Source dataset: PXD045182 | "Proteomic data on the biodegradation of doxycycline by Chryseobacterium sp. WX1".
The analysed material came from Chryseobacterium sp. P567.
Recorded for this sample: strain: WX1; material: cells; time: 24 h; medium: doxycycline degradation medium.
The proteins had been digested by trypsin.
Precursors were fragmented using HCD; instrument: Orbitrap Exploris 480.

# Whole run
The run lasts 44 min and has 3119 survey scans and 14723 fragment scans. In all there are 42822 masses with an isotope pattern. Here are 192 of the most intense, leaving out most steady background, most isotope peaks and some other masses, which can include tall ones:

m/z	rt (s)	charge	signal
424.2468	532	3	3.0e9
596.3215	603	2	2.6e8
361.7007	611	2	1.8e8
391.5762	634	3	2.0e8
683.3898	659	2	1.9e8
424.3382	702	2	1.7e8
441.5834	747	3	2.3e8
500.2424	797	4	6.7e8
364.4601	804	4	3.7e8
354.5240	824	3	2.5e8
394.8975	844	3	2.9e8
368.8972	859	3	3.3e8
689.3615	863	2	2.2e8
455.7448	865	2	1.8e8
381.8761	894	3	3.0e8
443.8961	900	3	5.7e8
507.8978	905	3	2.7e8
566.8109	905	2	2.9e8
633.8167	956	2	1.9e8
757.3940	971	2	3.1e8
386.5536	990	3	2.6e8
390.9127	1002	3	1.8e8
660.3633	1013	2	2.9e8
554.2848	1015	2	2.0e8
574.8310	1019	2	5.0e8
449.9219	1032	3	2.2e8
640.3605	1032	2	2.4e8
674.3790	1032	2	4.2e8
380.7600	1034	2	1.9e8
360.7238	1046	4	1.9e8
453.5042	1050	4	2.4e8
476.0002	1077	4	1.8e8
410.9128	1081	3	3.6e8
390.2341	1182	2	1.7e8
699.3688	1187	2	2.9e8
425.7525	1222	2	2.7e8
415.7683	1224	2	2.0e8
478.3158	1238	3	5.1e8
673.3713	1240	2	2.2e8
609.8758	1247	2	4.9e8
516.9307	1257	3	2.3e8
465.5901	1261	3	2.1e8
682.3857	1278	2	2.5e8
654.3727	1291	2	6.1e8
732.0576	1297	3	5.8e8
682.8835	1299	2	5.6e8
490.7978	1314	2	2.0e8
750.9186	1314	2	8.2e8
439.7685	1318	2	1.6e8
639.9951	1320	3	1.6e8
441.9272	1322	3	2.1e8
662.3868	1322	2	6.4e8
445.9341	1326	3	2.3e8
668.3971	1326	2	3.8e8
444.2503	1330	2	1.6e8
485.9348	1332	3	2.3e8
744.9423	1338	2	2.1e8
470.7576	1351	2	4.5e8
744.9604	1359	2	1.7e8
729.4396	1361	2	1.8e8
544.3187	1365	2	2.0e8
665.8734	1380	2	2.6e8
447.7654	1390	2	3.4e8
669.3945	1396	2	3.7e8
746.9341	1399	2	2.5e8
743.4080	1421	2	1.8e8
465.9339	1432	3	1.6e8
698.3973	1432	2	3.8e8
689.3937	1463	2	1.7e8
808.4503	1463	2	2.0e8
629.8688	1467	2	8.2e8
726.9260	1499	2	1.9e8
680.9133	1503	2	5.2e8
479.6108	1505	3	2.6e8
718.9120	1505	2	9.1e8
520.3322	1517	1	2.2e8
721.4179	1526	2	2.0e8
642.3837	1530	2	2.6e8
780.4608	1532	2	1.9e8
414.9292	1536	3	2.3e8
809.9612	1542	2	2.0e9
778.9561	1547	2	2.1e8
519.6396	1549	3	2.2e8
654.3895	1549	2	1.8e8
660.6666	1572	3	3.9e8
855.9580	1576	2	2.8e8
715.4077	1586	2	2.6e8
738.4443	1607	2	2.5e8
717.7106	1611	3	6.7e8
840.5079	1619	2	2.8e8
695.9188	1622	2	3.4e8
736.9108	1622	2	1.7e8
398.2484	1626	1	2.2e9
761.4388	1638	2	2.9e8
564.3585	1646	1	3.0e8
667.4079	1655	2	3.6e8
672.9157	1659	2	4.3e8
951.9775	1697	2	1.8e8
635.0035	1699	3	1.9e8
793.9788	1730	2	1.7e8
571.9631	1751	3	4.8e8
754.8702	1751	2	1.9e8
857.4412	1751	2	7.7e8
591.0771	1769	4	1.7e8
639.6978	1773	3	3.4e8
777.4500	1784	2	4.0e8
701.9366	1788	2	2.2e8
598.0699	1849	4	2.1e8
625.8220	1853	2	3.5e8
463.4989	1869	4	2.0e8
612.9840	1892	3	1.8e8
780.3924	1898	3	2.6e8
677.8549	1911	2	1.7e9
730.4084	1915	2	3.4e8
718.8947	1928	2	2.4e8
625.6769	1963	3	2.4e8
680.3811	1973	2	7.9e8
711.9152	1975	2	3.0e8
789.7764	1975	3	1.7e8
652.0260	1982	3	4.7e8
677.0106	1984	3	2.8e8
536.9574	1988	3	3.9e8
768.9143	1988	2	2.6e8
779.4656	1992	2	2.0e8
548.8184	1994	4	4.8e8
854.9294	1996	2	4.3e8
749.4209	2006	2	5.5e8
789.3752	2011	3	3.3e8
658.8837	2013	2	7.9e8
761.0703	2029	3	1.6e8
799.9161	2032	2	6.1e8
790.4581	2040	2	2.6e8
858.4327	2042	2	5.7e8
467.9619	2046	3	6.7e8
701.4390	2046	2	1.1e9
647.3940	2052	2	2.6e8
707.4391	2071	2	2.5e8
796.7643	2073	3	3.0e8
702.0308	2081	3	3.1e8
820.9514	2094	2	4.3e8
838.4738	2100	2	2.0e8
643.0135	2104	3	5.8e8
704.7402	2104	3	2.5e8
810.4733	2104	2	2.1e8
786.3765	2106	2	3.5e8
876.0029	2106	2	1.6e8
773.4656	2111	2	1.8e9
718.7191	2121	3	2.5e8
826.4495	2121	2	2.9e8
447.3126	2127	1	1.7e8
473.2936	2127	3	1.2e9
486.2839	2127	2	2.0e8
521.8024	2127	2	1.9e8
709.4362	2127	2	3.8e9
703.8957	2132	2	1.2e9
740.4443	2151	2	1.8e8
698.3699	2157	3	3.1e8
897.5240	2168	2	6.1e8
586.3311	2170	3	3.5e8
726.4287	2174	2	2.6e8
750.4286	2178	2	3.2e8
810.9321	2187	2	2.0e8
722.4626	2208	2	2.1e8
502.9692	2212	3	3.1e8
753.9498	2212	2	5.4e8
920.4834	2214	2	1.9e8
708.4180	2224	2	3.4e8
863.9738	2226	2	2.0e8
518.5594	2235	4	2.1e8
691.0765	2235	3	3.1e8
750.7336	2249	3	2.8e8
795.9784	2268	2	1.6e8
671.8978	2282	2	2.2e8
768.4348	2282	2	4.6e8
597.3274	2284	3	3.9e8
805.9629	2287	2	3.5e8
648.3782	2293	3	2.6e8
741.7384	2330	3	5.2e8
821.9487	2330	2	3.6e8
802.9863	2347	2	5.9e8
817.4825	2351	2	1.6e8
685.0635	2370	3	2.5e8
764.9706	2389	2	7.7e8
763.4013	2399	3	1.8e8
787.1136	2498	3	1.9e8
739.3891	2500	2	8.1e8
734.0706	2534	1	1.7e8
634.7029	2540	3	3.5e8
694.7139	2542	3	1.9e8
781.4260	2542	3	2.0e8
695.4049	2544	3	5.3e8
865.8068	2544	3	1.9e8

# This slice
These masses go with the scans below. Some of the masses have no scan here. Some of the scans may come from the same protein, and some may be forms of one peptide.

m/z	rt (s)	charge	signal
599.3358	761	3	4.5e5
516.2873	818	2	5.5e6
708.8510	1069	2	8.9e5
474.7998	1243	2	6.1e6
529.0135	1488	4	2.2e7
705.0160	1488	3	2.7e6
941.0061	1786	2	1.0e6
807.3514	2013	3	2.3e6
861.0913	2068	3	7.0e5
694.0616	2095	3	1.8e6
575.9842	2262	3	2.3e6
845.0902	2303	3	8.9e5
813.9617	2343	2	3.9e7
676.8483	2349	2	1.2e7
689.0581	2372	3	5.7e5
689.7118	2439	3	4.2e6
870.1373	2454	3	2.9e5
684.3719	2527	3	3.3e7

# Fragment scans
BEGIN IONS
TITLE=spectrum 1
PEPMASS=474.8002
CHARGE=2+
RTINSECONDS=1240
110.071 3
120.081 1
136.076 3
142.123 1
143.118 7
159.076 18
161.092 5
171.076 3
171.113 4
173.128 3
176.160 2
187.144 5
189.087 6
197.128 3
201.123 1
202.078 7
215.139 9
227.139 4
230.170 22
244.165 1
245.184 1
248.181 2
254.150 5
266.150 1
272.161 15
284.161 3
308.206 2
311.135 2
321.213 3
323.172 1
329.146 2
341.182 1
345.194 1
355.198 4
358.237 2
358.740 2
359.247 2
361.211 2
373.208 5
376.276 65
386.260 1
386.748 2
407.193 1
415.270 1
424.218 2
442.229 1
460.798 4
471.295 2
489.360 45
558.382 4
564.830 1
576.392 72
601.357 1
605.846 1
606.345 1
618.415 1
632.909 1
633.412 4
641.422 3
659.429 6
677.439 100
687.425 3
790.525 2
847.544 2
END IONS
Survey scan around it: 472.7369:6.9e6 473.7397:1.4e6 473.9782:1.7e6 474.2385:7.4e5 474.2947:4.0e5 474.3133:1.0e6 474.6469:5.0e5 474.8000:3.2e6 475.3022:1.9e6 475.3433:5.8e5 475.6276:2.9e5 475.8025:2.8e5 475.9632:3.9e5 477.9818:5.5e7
Peak labels: 376.28 (y1+), 489.36 (y2+), 576.39 (y3+), 677.44 (y4+), 790.53 (y5+), 847.54 (y6+), 159.08 (b2+), 272.16 (b3+), 373.21 (b4+), 359.25 (y1-NH3+), 558.38 (y3-H2O+), 659.43 (y4-H2O+), 415.27 (y6-H2O++), 254.15 (b3-H2O+), 355.20 (b4-H2O+), 442.23 (b5-H2O+), 244.17 (a3+), 143.12 (internal GI-CO), 161.09 (internal TS-CO), 171.08 (internal TS-H2O), 171.11 (internal GI), 173.13 (internal SL-CO), 187.14 (internal IT-CO), 189.09 (internal TS), 197.13 (internal IT-H2O), 201.12 (internal SL), 215.14 (internal IT), 230.17 (cleaved tag)
Sequence: TGITSLK(tmt), high, 99%
Source protein: DNA mismatch repair protein MutS (mutS, A0A411DS10, Chryseobacterium indologenes)

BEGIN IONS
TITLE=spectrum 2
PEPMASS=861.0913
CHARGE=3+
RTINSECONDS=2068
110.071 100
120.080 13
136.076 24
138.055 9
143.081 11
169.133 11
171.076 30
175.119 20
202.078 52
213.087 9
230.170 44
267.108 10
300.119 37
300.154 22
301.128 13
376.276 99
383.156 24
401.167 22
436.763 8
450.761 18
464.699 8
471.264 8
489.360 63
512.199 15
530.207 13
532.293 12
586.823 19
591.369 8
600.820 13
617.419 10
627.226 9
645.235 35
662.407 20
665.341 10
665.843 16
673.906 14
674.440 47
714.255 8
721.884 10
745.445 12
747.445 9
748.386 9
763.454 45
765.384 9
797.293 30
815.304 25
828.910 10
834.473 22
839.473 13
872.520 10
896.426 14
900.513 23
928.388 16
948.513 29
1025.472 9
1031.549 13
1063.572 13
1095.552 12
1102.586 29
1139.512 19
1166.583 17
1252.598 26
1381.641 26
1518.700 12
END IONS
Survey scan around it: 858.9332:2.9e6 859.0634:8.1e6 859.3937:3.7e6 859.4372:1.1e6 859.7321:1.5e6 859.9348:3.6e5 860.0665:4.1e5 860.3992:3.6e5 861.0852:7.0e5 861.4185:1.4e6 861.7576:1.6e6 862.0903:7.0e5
Peak labels: 175.12 (y1+), 765.38 (y6+), 896.43 (y7+), 1025.47 (y8+), 1139.51 (y9+), 1252.60 (y10+), 1381.64 (y11+), 1518.70 (y12+), 591.37 (b3+), 662.41 (b4+), 763.45 (b5+), 900.51 (b6+), 450.76 (b6++), 1063.57 (b7+), 532.29 (b7++), 600.82 (b8++), 665.34 (b9++), 721.88 (b10++), 745.45 (b5-H2O+), 872.52 (a6+), 110.07 (Imm-H), 120.08 (Imm-F), 136.08 (Imm-Y), 230.17 (cleaved tag), 665.84 (b9++ isotope)
Sequence: (tmt)-TLFATHYHELNEMTVNFER, high, 99%
Source protein: DNA mismatch repair protein MutS (mutS, A0A411DS10, Chryseobacterium indologenes)

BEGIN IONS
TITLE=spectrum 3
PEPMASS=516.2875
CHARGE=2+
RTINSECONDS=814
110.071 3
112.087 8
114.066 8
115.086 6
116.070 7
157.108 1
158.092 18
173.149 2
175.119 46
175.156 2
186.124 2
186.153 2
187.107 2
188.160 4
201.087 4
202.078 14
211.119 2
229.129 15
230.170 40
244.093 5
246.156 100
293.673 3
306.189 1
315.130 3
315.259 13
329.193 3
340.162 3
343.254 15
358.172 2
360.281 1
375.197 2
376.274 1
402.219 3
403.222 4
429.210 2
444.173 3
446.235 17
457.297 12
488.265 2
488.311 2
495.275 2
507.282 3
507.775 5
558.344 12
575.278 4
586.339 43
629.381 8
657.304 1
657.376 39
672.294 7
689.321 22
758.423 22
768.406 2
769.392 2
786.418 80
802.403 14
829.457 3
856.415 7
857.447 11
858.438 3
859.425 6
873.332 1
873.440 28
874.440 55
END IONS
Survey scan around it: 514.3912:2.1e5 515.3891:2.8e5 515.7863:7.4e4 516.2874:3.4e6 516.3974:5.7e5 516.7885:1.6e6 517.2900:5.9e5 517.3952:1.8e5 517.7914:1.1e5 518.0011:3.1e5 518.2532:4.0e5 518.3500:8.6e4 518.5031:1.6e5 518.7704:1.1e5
Peak labels: 175.12 (y1+), 246.16 (y2+), 375.20 (y3+), 446.24 (y4+), 575.28 (y5+), 689.32 (y6+), 343.25 (b1+), 457.30 (b2+), 586.34 (b3+), 657.38 (b4+), 786.42 (b5+), 157.11 (y1-H2O+), 158.09 (y1-NH3+), 229.13 (y2-NH3+), 358.17 (y3-NH3+), 429.21 (y4-NH3+), 672.29 (y6-NH3+), 768.41 (b5-H2O+), 769.39 (b5-NH3+), 315.26 (a1+), 558.34 (a3+), 629.38 (a4+), 758.42 (a5+), 507.28 (prec-H2O++), 507.78 (prec-NH3++), 201.09 (internal EA), 244.09 (internal NE), 315.13 (internal NEA), 444.17 (internal NEAE), 112.09 (Imm-R-NH3), 230.17 (cleaved tag)
Sequence: (tmt)-INEAEAR, high, 99%
Source protein: 1,4-dihydroxy-2-naphthoate octaprenyltransferase (menA, A0AAD1DV98, Chryseobacterium indologenes)

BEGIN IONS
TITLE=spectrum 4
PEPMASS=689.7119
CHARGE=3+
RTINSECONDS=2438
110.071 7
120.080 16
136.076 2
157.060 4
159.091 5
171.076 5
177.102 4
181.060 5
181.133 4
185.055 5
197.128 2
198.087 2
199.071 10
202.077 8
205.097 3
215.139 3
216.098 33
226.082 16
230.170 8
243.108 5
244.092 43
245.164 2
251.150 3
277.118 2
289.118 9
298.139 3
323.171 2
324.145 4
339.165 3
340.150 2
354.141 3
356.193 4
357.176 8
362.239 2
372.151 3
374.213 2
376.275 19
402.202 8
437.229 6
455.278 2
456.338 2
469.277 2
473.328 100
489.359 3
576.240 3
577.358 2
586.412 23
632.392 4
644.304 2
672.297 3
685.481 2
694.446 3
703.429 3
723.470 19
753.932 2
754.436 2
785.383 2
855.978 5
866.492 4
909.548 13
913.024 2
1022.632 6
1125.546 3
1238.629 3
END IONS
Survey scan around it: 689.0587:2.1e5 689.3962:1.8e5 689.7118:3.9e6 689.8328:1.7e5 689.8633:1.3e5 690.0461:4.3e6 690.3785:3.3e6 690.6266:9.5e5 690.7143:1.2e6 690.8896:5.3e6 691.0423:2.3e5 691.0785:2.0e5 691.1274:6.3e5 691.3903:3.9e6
Peak labels: none made
Sequence: no peptide assigned

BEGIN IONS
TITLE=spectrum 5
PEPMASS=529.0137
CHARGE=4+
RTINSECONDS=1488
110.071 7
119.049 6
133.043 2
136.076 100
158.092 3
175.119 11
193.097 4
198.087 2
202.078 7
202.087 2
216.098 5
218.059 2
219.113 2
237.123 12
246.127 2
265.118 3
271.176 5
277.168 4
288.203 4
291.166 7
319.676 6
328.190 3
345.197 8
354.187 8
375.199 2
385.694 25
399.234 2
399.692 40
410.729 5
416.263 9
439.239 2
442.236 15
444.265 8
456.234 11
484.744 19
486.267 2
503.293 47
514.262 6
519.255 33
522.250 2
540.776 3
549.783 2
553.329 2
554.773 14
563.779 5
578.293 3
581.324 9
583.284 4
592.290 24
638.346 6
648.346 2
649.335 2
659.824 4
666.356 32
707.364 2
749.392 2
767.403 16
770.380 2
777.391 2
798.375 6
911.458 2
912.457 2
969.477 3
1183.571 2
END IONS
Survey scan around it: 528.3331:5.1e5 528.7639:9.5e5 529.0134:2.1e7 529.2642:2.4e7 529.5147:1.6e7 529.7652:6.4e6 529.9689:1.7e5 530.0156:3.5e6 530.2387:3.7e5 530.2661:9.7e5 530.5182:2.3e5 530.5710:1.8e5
Peak labels: 175.12 (y1+), 288.20 (y2+), 416.26 (y3+), 503.29 (y4+), 666.36 (y5+), 767.40 (y6+), 345.20 (b1+), 444.27 (b2+), 581.32 (b3+), 291.17 (b3++), 638.35 (b4+), 319.68 (b4++), 798.38 (b5+), 399.69 (b5++), 911.46 (b6+), 456.23 (b6++), 484.74 (b7++), 563.78 (b9++), 1183.57 (b10+), 592.29 (b10++), 158.09 (y1-NH3+), 271.18 (y2-NH3+), 399.23 (y3-NH3+), 486.27 (y4-NH3+), 648.35 (y5-H2O+), 649.34 (y5-NH3+), 749.39 (y6-H2O+), 375.20 (y6-H2O++), 912.46 (y7-H2O+), 969.48 (y8-H2O+), 519.26 (b8-H2O++), 554.77 (b9-H2O++), 583.28 (b10-H2O++), 553.33 (a3+), 770.38 (a5+), 198.09 (internal SQ-H2O), 216.10 (internal SQ), 218.06 (internal GC(cam)), 237.12 (internal YT-CO), 265.12 (internal YT), 110.07 (Imm-H), 133.04 (Imm-C(cam)), 136.08 (Imm-Y)
Sequence: (tmt)-DVHGC(cam)IGSAGYTYSQLR, high, 99%
Source protein: Uncharacterized protein (EU348_03080, A0A411DII8, Chryseobacterium indologenes)

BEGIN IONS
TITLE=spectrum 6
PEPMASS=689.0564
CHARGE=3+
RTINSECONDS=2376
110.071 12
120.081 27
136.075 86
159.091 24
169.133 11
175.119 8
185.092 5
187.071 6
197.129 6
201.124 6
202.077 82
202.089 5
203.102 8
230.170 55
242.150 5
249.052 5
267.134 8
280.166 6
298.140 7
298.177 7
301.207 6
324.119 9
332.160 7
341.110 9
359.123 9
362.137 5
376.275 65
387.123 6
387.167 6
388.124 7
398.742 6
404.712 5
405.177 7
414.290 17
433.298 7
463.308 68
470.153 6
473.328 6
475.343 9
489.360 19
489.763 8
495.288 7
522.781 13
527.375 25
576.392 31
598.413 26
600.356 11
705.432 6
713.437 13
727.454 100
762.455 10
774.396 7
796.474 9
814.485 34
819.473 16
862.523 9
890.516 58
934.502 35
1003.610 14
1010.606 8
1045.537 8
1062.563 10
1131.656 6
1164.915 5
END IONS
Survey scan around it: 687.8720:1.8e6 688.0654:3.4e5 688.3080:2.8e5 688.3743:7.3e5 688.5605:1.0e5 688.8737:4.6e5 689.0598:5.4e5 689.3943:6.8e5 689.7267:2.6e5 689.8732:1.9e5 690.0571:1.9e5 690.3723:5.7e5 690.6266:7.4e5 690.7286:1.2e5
Peak labels: 376.28 (y1+), 463.31 (y2+), 576.39 (y3+), 705.43 (y4+), 762.46 (y5+), 819.47 (y6+), 934.50 (y7+), 1062.56 (y8+), 301.21 (b1+), 414.29 (b2+), 527.38 (b3+), 598.41 (b4+), 727.45 (b5+), 890.52 (b6+), 1003.61 (b7+), 1131.66 (b8+), 1045.54 (y8-NH3+), 522.78 (y8-H2O++), 862.52 (a6+), 187.07 (internal GE), 201.12 (internal IS), 242.15 (internal LQ), 136.08 (Imm-Y), 230.17 (cleaved tag)
Sequence: (tmt)-ALIAEYLQN(deam)GGEISK(tmt), high, 99%
Source protein: NifU family protein (EU348_05985, A0A411DK67, Chryseobacterium indologenes)

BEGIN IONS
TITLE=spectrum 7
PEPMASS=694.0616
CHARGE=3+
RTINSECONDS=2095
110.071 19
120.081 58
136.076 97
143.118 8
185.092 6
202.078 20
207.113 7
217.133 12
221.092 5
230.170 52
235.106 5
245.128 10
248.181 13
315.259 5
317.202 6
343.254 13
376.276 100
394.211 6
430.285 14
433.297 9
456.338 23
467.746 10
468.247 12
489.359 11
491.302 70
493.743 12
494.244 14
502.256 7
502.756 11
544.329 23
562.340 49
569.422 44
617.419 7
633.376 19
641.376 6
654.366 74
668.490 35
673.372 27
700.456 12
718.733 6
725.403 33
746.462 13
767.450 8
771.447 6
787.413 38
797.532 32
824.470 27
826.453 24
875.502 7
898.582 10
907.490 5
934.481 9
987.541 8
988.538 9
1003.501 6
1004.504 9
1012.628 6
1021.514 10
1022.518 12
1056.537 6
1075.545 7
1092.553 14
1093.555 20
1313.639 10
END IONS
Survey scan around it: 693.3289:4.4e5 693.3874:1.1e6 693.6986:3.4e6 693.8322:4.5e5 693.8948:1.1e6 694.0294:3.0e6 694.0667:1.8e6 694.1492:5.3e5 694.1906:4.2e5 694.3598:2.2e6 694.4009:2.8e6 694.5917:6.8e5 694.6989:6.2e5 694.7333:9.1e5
Peak labels: 376.28 (y1+), 491.30 (y2+), 562.34 (y3+), 725.40 (y4+), 826.45 (y5+), 343.25 (b1+), 456.34 (b2+), 569.42 (b3+), 668.49 (b4+), 797.53 (b5+), 898.58 (b6+), 1012.63 (b7+), 544.33 (y3-H2O+), 315.26 (a1+), 207.11 (internal YA-CO), 235.11 (internal YA), 136.08 (Imm-Y), 230.17 (cleaved tag)
Sequence: (tmt)-LIIVETNNQTYADK(tmt), high, 99%
Source protein: LysM peptidoglycan-binding domain-containing protein (EU348_17210, A0A411DU55, Chryseobacterium indologenes)

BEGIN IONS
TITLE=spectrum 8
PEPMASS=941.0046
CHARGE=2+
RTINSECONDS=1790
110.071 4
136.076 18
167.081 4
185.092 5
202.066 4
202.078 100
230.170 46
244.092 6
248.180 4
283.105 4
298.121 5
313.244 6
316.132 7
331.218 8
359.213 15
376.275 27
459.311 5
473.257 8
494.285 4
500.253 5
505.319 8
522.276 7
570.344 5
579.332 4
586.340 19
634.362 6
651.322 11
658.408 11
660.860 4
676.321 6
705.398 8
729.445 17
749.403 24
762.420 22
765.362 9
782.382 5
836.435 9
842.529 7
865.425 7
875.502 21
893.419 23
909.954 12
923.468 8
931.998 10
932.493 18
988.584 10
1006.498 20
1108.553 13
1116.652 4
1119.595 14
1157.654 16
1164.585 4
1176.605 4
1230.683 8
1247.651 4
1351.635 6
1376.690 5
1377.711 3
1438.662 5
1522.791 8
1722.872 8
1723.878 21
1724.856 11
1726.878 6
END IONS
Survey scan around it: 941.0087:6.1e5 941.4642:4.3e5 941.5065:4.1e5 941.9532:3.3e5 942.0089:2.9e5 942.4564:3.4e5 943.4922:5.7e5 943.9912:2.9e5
Peak labels: 376.28 (y1+), 505.32 (y2+), 634.36 (y3+), 705.40 (y4+), 762.42 (y5+), 875.50 (y6+), 988.58 (y7+), 1116.65 (y8+), 1230.68 (y9+), 1522.79 (y11+), 359.21 (b1+), 522.28 (b2+), 651.32 (b3+), 765.36 (b4+), 893.42 (b5+), 1006.50 (b6+), 1119.60 (b7+), 1176.61 (b8+), 1247.65 (b9+), 1376.69 (b10+), 331.22 (a1+), 494.29 (a2+), 865.43 (a5+), 932.00 (prec-H2O++), 932.49 (prec-NH3++), 136.08 (Imm-Y), 230.17 (cleaved tag)
Sequence: (tmt)-EYENQILGAEEK(tmt), high, 99%
Source protein: DNA mismatch repair protein MutS (mutS, A0A411DS10, Chryseobacterium indologenes)

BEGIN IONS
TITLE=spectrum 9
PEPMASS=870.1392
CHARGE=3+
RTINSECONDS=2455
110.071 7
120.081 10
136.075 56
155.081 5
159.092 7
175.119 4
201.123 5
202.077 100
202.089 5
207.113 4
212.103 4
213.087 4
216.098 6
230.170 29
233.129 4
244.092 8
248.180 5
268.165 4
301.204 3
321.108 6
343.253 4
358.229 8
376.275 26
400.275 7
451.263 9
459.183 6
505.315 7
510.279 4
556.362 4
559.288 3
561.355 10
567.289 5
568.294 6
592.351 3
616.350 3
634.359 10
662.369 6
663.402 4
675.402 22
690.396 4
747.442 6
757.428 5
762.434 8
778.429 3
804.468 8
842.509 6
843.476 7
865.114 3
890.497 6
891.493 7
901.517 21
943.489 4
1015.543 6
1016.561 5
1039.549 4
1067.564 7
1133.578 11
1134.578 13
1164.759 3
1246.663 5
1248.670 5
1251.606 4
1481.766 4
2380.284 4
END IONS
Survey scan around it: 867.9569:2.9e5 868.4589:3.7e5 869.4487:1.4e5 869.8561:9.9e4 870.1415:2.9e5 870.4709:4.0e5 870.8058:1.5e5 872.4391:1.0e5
Peak labels: 376.28 (y1+), 505.32 (y2+), 634.36 (y3+), 747.44 (y4+), 804.47 (y5+), 901.52 (y6+), 451.26 (y6++), 358.23 (b1+), 675.40 (b4+), 762.43 (b5+), 890.50 (b6+), 1133.58 (b8+), 1246.66 (b9+), 616.35 (y3-H2O+), 268.17 (internal PGL), 459.18 (internal SQQD), 120.08 (Imm-F), 136.08 (Imm-Y), 230.17 (cleaved tag), 1134.58 (b8+ isotope)
Sequence: (tmt)-QFGISQQDLYALNPGLEEK(tmt), high, 99%
Source protein: LysM peptidoglycan-binding domain-containing protein (EU348_17210, A0A411DU55, Chryseobacterium indologenes)

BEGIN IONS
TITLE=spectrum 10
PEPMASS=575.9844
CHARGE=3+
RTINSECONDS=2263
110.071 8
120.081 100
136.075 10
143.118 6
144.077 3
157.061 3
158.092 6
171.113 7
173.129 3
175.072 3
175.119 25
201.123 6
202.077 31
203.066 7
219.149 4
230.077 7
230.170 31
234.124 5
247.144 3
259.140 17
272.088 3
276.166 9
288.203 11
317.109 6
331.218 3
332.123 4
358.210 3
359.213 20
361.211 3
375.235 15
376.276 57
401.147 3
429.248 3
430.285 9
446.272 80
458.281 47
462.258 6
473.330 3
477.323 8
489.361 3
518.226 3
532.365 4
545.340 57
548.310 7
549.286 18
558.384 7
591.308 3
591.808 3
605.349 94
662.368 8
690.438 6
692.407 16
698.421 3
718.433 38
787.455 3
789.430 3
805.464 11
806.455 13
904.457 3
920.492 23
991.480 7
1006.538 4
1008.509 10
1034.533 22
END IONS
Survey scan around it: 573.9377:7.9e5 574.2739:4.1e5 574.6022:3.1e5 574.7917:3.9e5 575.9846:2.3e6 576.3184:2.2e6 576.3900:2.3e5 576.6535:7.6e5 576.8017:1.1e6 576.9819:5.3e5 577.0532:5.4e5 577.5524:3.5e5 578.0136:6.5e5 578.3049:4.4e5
Peak labels: 175.12 (y1+), 276.17 (y2+), 375.24 (y3+), 446.27 (y4+), 545.34 (y5+), 692.41 (y6+), 806.46 (y7+), 1008.51 (y9+), 359.21 (b1+), 458.28 (b2+), 605.35 (b3+), 718.43 (b4+), 805.46 (b5+), 920.49 (b6+), 1034.53 (b7+), 158.09 (y1-NH3+), 259.14 (y2-NH3+), 358.21 (y3-NH3+), 429.25 (y4-NH3+), 789.43 (y7-NH3+), 904.46 (y8-NH3+), 991.48 (y9-NH3+), 787.46 (b5-H2O+), 331.22 (a1+), 430.29 (a2+), 690.44 (a4+), 1006.54 (a7+), 143.12 (internal VA-CO), 171.11 (internal VA), 173.13 (internal IS-CO), 175.07 (internal SD-CO), 201.12 (internal IS), 203.07 (internal SD), 219.15 (internal VF-CO), 230.08 (internal DN), 247.14 (internal VF), 317.11 (internal SDN), 120.08 (Imm-F), 230.17 (cleaved tag)
Sequence: (tmt)-EVFISDNFVAVTR, high, 99%
Source protein: NifU family protein (EU348_05985, A0A411DK67, Chryseobacterium indologenes)

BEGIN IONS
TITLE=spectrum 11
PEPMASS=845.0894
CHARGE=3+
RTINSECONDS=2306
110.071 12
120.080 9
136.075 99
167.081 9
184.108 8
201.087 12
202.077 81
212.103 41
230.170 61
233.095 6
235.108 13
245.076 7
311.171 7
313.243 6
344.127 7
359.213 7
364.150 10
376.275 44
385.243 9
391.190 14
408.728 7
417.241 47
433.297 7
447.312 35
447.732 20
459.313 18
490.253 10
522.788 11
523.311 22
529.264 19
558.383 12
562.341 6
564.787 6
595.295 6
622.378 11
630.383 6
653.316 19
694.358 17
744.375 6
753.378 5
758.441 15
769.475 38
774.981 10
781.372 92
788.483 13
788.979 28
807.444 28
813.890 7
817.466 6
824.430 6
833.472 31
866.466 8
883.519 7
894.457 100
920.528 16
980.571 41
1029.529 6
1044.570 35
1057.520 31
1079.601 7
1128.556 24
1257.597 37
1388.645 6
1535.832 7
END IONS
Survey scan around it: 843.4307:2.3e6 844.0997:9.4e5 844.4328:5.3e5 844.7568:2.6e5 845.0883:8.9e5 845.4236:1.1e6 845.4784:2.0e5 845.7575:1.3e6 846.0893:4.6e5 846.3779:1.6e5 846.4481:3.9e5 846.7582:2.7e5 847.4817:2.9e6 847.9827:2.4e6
Peak labels: 376.28 (y1+), 523.31 (y2+), 622.38 (y3+), 833.47 (y5+), 417.24 (y5++), 1044.57 (y7+), 522.79 (y7++), 359.21 (b1+), 490.25 (b2+), 653.32 (b3+), 781.37 (b4+), 894.46 (b5+), 1057.52 (b6+), 1128.56 (b7+), 1257.60 (b8+), 1388.65 (b9+), 459.31 (y2-CH4SO+), 558.38 (y3-CH4SO+), 769.48 (y5-CH4SO+), 385.24 (y5-CH4SO++), 408.73 (y5-NH3++), 883.52 (y6-CH4SO+), 980.57 (y7-CH4SO+), 753.38 (a4+), 866.47 (a5+), 1029.53 (a6+), 184.11 (internal PN-CO), 201.09 (internal AE), 212.10 (internal PN), 233.10 (internal MT), 235.11 (internal YA), 311.17 (internal PNV), 364.15 (internal YAE), 136.08 (Imm-Y), 230.17 (cleaved tag)
Sequence: (tmt)-EMYQIYAEMTPNPNVM(ox)K(tmt), high, 99%
Source protein: NifU family protein (EU348_05985, A0A411DK67, Chryseobacterium indologenes)

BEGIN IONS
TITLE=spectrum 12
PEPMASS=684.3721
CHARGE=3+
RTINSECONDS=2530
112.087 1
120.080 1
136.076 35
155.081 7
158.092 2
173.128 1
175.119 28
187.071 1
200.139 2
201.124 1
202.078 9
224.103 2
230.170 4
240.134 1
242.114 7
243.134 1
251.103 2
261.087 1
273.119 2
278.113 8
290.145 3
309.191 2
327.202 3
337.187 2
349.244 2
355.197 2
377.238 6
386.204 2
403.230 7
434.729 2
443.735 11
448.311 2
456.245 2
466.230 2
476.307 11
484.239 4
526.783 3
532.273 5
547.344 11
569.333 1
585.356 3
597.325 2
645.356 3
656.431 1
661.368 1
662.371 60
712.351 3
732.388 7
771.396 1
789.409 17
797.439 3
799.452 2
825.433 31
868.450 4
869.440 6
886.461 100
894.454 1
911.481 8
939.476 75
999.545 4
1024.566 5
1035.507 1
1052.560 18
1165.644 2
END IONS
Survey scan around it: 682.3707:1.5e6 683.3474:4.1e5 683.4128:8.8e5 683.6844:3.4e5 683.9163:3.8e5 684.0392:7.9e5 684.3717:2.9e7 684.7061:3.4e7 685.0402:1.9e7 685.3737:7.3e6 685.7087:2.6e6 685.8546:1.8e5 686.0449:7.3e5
Peak labels: 175.12 (y1+), 290.15 (y2+), 403.23 (y3+), 532.27 (y4+), 645.36 (y5+), 732.39 (y6+), 789.41 (y7+), 886.46 (y8+), 443.74 (y8++), 999.55 (y9+), 377.24 (b1+), 476.31 (b2+), 547.34 (b3+), 662.37 (b4+), 825.43 (b5+), 939.48 (b6+), 1052.56 (b7+), 1165.64 (b8+), 158.09 (y1-NH3+), 273.12 (y2-NH3+), 386.20 (y3-NH3+), 771.40 (y7-H2O+), 868.45 (y8-H2O+), 869.44 (y8-NH3+), 434.73 (y8-H2O++), 349.24 (a1+), 448.31 (a2+), 797.44 (a5+), 911.48 (a6+), 1024.57 (a7+), 155.08 (internal PG), 173.13 (internal SL-CO), 187.07 (internal AD), 201.12 (internal SL), 224.10 (internal PGS-H2O), 242.11 (internal PGS), 243.13 (internal LE), 278.11 (internal YN), 355.20 (internal IPGS), 484.24 (internal PGSLE), 597.33 (internal PGSLEL), 112.09 (Imm-R-NH3), 120.08 (Imm-F), 136.08 (Imm-Y), 230.17 (cleaved tag)
Sequence: (tmt)-FVADYNLIPGSLELDR, high, 99%
Source protein: NifU family protein (EU348_05985, A0A411DK67, Chryseobacterium indologenes)

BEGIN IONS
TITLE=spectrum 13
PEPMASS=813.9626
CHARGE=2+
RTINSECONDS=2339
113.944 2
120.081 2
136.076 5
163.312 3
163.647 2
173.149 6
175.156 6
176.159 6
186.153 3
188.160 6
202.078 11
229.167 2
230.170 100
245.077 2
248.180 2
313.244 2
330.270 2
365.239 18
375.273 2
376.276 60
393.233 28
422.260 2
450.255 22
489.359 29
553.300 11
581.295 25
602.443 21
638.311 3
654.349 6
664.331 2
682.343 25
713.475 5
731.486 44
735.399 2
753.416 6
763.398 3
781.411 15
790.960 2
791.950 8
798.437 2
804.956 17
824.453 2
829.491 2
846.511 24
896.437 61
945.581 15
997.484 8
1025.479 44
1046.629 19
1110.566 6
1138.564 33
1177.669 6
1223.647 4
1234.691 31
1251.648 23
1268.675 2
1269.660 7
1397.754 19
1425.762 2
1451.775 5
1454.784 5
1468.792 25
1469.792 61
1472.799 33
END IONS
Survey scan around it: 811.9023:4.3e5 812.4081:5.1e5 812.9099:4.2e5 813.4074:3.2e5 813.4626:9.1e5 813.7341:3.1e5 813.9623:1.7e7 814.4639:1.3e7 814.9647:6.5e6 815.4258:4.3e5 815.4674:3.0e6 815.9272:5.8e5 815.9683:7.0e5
Peak labels: 376.28 (y1+), 489.36 (y2+), 602.44 (y3+), 731.49 (y4+), 846.51 (y5+), 945.58 (y6+), 1046.63 (y7+), 1177.67 (y8+), 1234.69 (y9+), 393.23 (b1+), 450.26 (b2+), 581.30 (b3+), 682.34 (b4+), 781.41 (b5+), 896.44 (b6+), 1025.48 (b7+), 1138.56 (b8+), 1251.65 (b9+), 713.48 (y4-H2O+), 829.49 (y5-NH3+), 664.33 (b4-H2O+), 763.40 (b5-H2O+), 365.24 (a1+), 422.26 (a2+), 553.30 (a3+), 654.35 (a4+), 753.42 (a5+), 997.48 (a7+), 1110.57 (a8+), 1223.65 (a9+), 804.96 (prec-H2O++), 245.08 (internal DE), 136.08 (Imm-Y), 230.17 (cleaved tag)
Sequence: (tmt)-YGMTVDELLK(tmt), high, 99%
Source protein: LysM peptidoglycan-binding domain-containing protein (EU348_17210, A0A411DU55, Chryseobacterium indologenes)

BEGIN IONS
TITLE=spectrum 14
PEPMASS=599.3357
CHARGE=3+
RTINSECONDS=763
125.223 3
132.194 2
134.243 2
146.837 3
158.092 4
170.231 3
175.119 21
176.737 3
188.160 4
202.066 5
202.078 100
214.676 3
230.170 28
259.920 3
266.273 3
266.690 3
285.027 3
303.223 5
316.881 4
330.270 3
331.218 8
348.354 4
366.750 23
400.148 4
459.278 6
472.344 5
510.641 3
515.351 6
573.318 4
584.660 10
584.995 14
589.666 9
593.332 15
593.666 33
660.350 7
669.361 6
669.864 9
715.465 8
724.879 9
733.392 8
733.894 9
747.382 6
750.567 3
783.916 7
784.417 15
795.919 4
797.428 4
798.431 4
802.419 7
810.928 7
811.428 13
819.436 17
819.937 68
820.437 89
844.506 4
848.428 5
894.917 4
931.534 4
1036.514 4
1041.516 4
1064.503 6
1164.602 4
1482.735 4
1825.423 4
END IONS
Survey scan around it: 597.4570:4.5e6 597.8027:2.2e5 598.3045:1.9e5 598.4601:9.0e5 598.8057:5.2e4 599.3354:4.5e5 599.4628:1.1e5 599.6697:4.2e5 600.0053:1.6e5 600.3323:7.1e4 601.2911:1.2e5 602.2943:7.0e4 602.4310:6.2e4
Peak labels: 175.12 (y1+), 266.69 (y2++), 366.75 (y4++), 669.36 (y11++), 733.39 (y12++), 331.22 (b1+), 459.28 (b2+), 660.35 (b5+), 747.38 (b6+), 848.43 (b7+), 1064.50 (b9+), 158.09 (y1-NH3+), 515.35 (y2-NH3+), 715.47 (y4-NH3+), 844.51 (y5-NH3+), 931.53 (y6-NH3+), 724.88 (y12-NH3++), 303.22 (a1+), 820.44 (a7+), 1036.51 (a9+), 593.33 (prec-H2O+++), 230.17 (cleaved tag), 669.86 (y11++ isotope), 733.89 (y12++ isotope)
Sequence: (tmt)-TQGSGSTSESIK(tmt)R, fairly high, 90%
Source protein: DNA mismatch repair protein MutS (mutS, A0A411DS10, Chryseobacterium indologenes)

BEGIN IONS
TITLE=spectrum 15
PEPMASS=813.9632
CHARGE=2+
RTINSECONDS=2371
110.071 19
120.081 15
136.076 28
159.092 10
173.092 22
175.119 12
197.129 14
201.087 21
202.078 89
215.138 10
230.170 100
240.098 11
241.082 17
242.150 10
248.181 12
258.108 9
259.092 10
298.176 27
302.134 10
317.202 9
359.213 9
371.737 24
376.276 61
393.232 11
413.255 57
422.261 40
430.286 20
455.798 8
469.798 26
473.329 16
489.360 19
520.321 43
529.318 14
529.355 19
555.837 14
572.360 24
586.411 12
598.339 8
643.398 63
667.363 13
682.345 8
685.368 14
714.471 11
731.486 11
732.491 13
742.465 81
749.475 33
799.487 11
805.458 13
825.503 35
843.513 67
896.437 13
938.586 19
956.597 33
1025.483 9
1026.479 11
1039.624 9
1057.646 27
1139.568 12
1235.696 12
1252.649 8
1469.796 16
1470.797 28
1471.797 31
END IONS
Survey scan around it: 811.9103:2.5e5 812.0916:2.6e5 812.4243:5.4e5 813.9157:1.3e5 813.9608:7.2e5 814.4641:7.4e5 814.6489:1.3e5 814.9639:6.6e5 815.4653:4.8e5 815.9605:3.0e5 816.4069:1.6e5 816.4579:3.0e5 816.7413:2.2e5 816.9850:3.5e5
Same precursor as scan 13. The peaks in common include scan 13's b1+, b4+, b6+, b7+, y1+, y2+ and y4+.
Peak labels: 376.28 (y1+), 489.36 (y2+), 731.49 (y4+), 393.23 (b1+), 682.35 (b4+), 896.44 (b6+), 1025.48 (b7+), 422.26 (a2+), 136.08 (Imm-Y), 230.17 (cleaved tag)
Sequence: (tmt)-YGMTVDELLK(tmt), high, 99%
Source protein: LysM peptidoglycan-binding domain-containing protein (EU348_17210, A0A411DU55, Chryseobacterium indologenes)

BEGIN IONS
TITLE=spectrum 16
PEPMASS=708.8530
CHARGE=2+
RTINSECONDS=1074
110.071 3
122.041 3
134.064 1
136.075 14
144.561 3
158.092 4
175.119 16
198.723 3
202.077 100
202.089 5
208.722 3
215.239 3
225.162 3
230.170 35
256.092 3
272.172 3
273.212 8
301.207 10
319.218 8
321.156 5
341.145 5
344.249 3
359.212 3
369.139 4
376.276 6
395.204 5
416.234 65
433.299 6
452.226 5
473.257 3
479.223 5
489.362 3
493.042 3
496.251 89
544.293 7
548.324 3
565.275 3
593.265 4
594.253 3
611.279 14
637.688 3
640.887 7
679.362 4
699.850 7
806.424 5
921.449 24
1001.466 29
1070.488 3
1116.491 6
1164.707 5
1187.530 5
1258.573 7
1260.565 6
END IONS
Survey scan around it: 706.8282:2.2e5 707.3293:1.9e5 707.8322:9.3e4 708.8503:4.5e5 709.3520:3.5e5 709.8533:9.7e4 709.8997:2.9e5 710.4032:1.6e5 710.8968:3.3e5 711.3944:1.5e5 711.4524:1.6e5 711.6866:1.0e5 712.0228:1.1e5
Peak labels: 175.12 (y1+), 395.20 (y3+), 496.25 (y4+), 611.28 (y5+), 1001.47 (y9+), 1116.49 (y10+), 301.21 (b1+), 416.23 (b2+), 473.26 (b3+), 544.29 (b4+), 806.42 (b6+), 921.45 (b7+), 158.09 (y1-NH3+), 321.16 (y2-NH3+), 479.22 (y4-NH3+), 593.27 (y5-H2O+), 594.25 (y5-NH3+), 273.21 (a1+), 699.85 (prec-H2O++), 136.08 (Imm-Y), 230.17 (cleaved tag)
Sequence: (tmt)-AN(deam)GAYVN(deam)TGYR, high, 99%
Source protein: LysM peptidoglycan-binding domain-containing protein (EU348_17210, A0A411DU55, Chryseobacterium indologenes)

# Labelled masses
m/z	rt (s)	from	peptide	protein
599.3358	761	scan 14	(tmt)-TQGSGSTSESIK(tmt)R	mutS
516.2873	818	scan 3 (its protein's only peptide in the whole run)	(tmt)-INEAEAR	menA (rests on one peptide)
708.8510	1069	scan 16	(tmt)-AN(deam)GAYVN(deam)TGYR	LysM peptidoglycan-binding domain-containing protein (A0A411DU55)
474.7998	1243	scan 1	TGITSLK(tmt)	mutS
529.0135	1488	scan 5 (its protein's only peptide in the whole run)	(tmt)-DVHGC(cam)IGSAGYTYSQLR	Uncharacterized protein (A0A411DII8) (rests on one peptide)
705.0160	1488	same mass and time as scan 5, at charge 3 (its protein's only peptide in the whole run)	(tmt)-DVHGC(cam)IGSAGYTYSQLR	Uncharacterized protein (A0A411DII8) (rests on one peptide)
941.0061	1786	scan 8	(tmt)-EYENQILGAEEK(tmt)	mutS
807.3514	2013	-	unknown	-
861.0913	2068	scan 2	(tmt)-TLFATHYHELNEMTVNFER	mutS
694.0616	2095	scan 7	(tmt)-LIIVETNNQTYADK(tmt)	LysM peptidoglycan-binding domain-containing protein (A0A411DU55)
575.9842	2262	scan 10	(tmt)-EVFISDNFVAVTR	NifU family protein (A0A411DK67)
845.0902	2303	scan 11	(tmt)-EMYQIYAEMTPNPNVM(ox)K(tmt)	NifU family protein (A0A411DK67)
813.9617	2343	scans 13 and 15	(tmt)-YGMTVDELLK(tmt)	LysM peptidoglycan-binding domain-containing protein (A0A411DU55)
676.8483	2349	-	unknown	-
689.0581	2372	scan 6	(tmt)-ALIAEYLQN(deam)GGEISK(tmt)	NifU family protein (A0A411DK67)
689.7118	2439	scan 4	unknown	-
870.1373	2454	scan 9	(tmt)-QFGISQQDLYALNPGLEEK(tmt)	LysM peptidoglycan-binding domain-containing protein (A0A411DU55)
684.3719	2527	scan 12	(tmt)-FVADYNLIPGSLELDR	NifU family protein (A0A411DK67)

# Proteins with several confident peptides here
- Scans 1, 2, 8 and 14: 4 peptides of DNA mismatch repair protein MutS (mutS, A0A411DS10, Chryseobacterium indologenes). These scans cover residues 453-459, 503-514, 722-740 and 800-812 of its 863 residues.
- Scans 6, 10, 11 and 12: 4 peptides of NifU family protein (EU348_05985, A0A411DK67, Chryseobacterium indologenes). These scans cover residues 17-32, 99-115, 153-165 and 180-194 of its 292 residues.
- Scans 7, 9, 13, 15 and 16: 4 peptides of LysM peptidoglycan-binding domain-containing protein (EU348_17210, A0A411DU55, Chryseobacterium indologenes). These scans cover residues 26-35, 187-205, 422-435 and 627-637 of its 643 residues.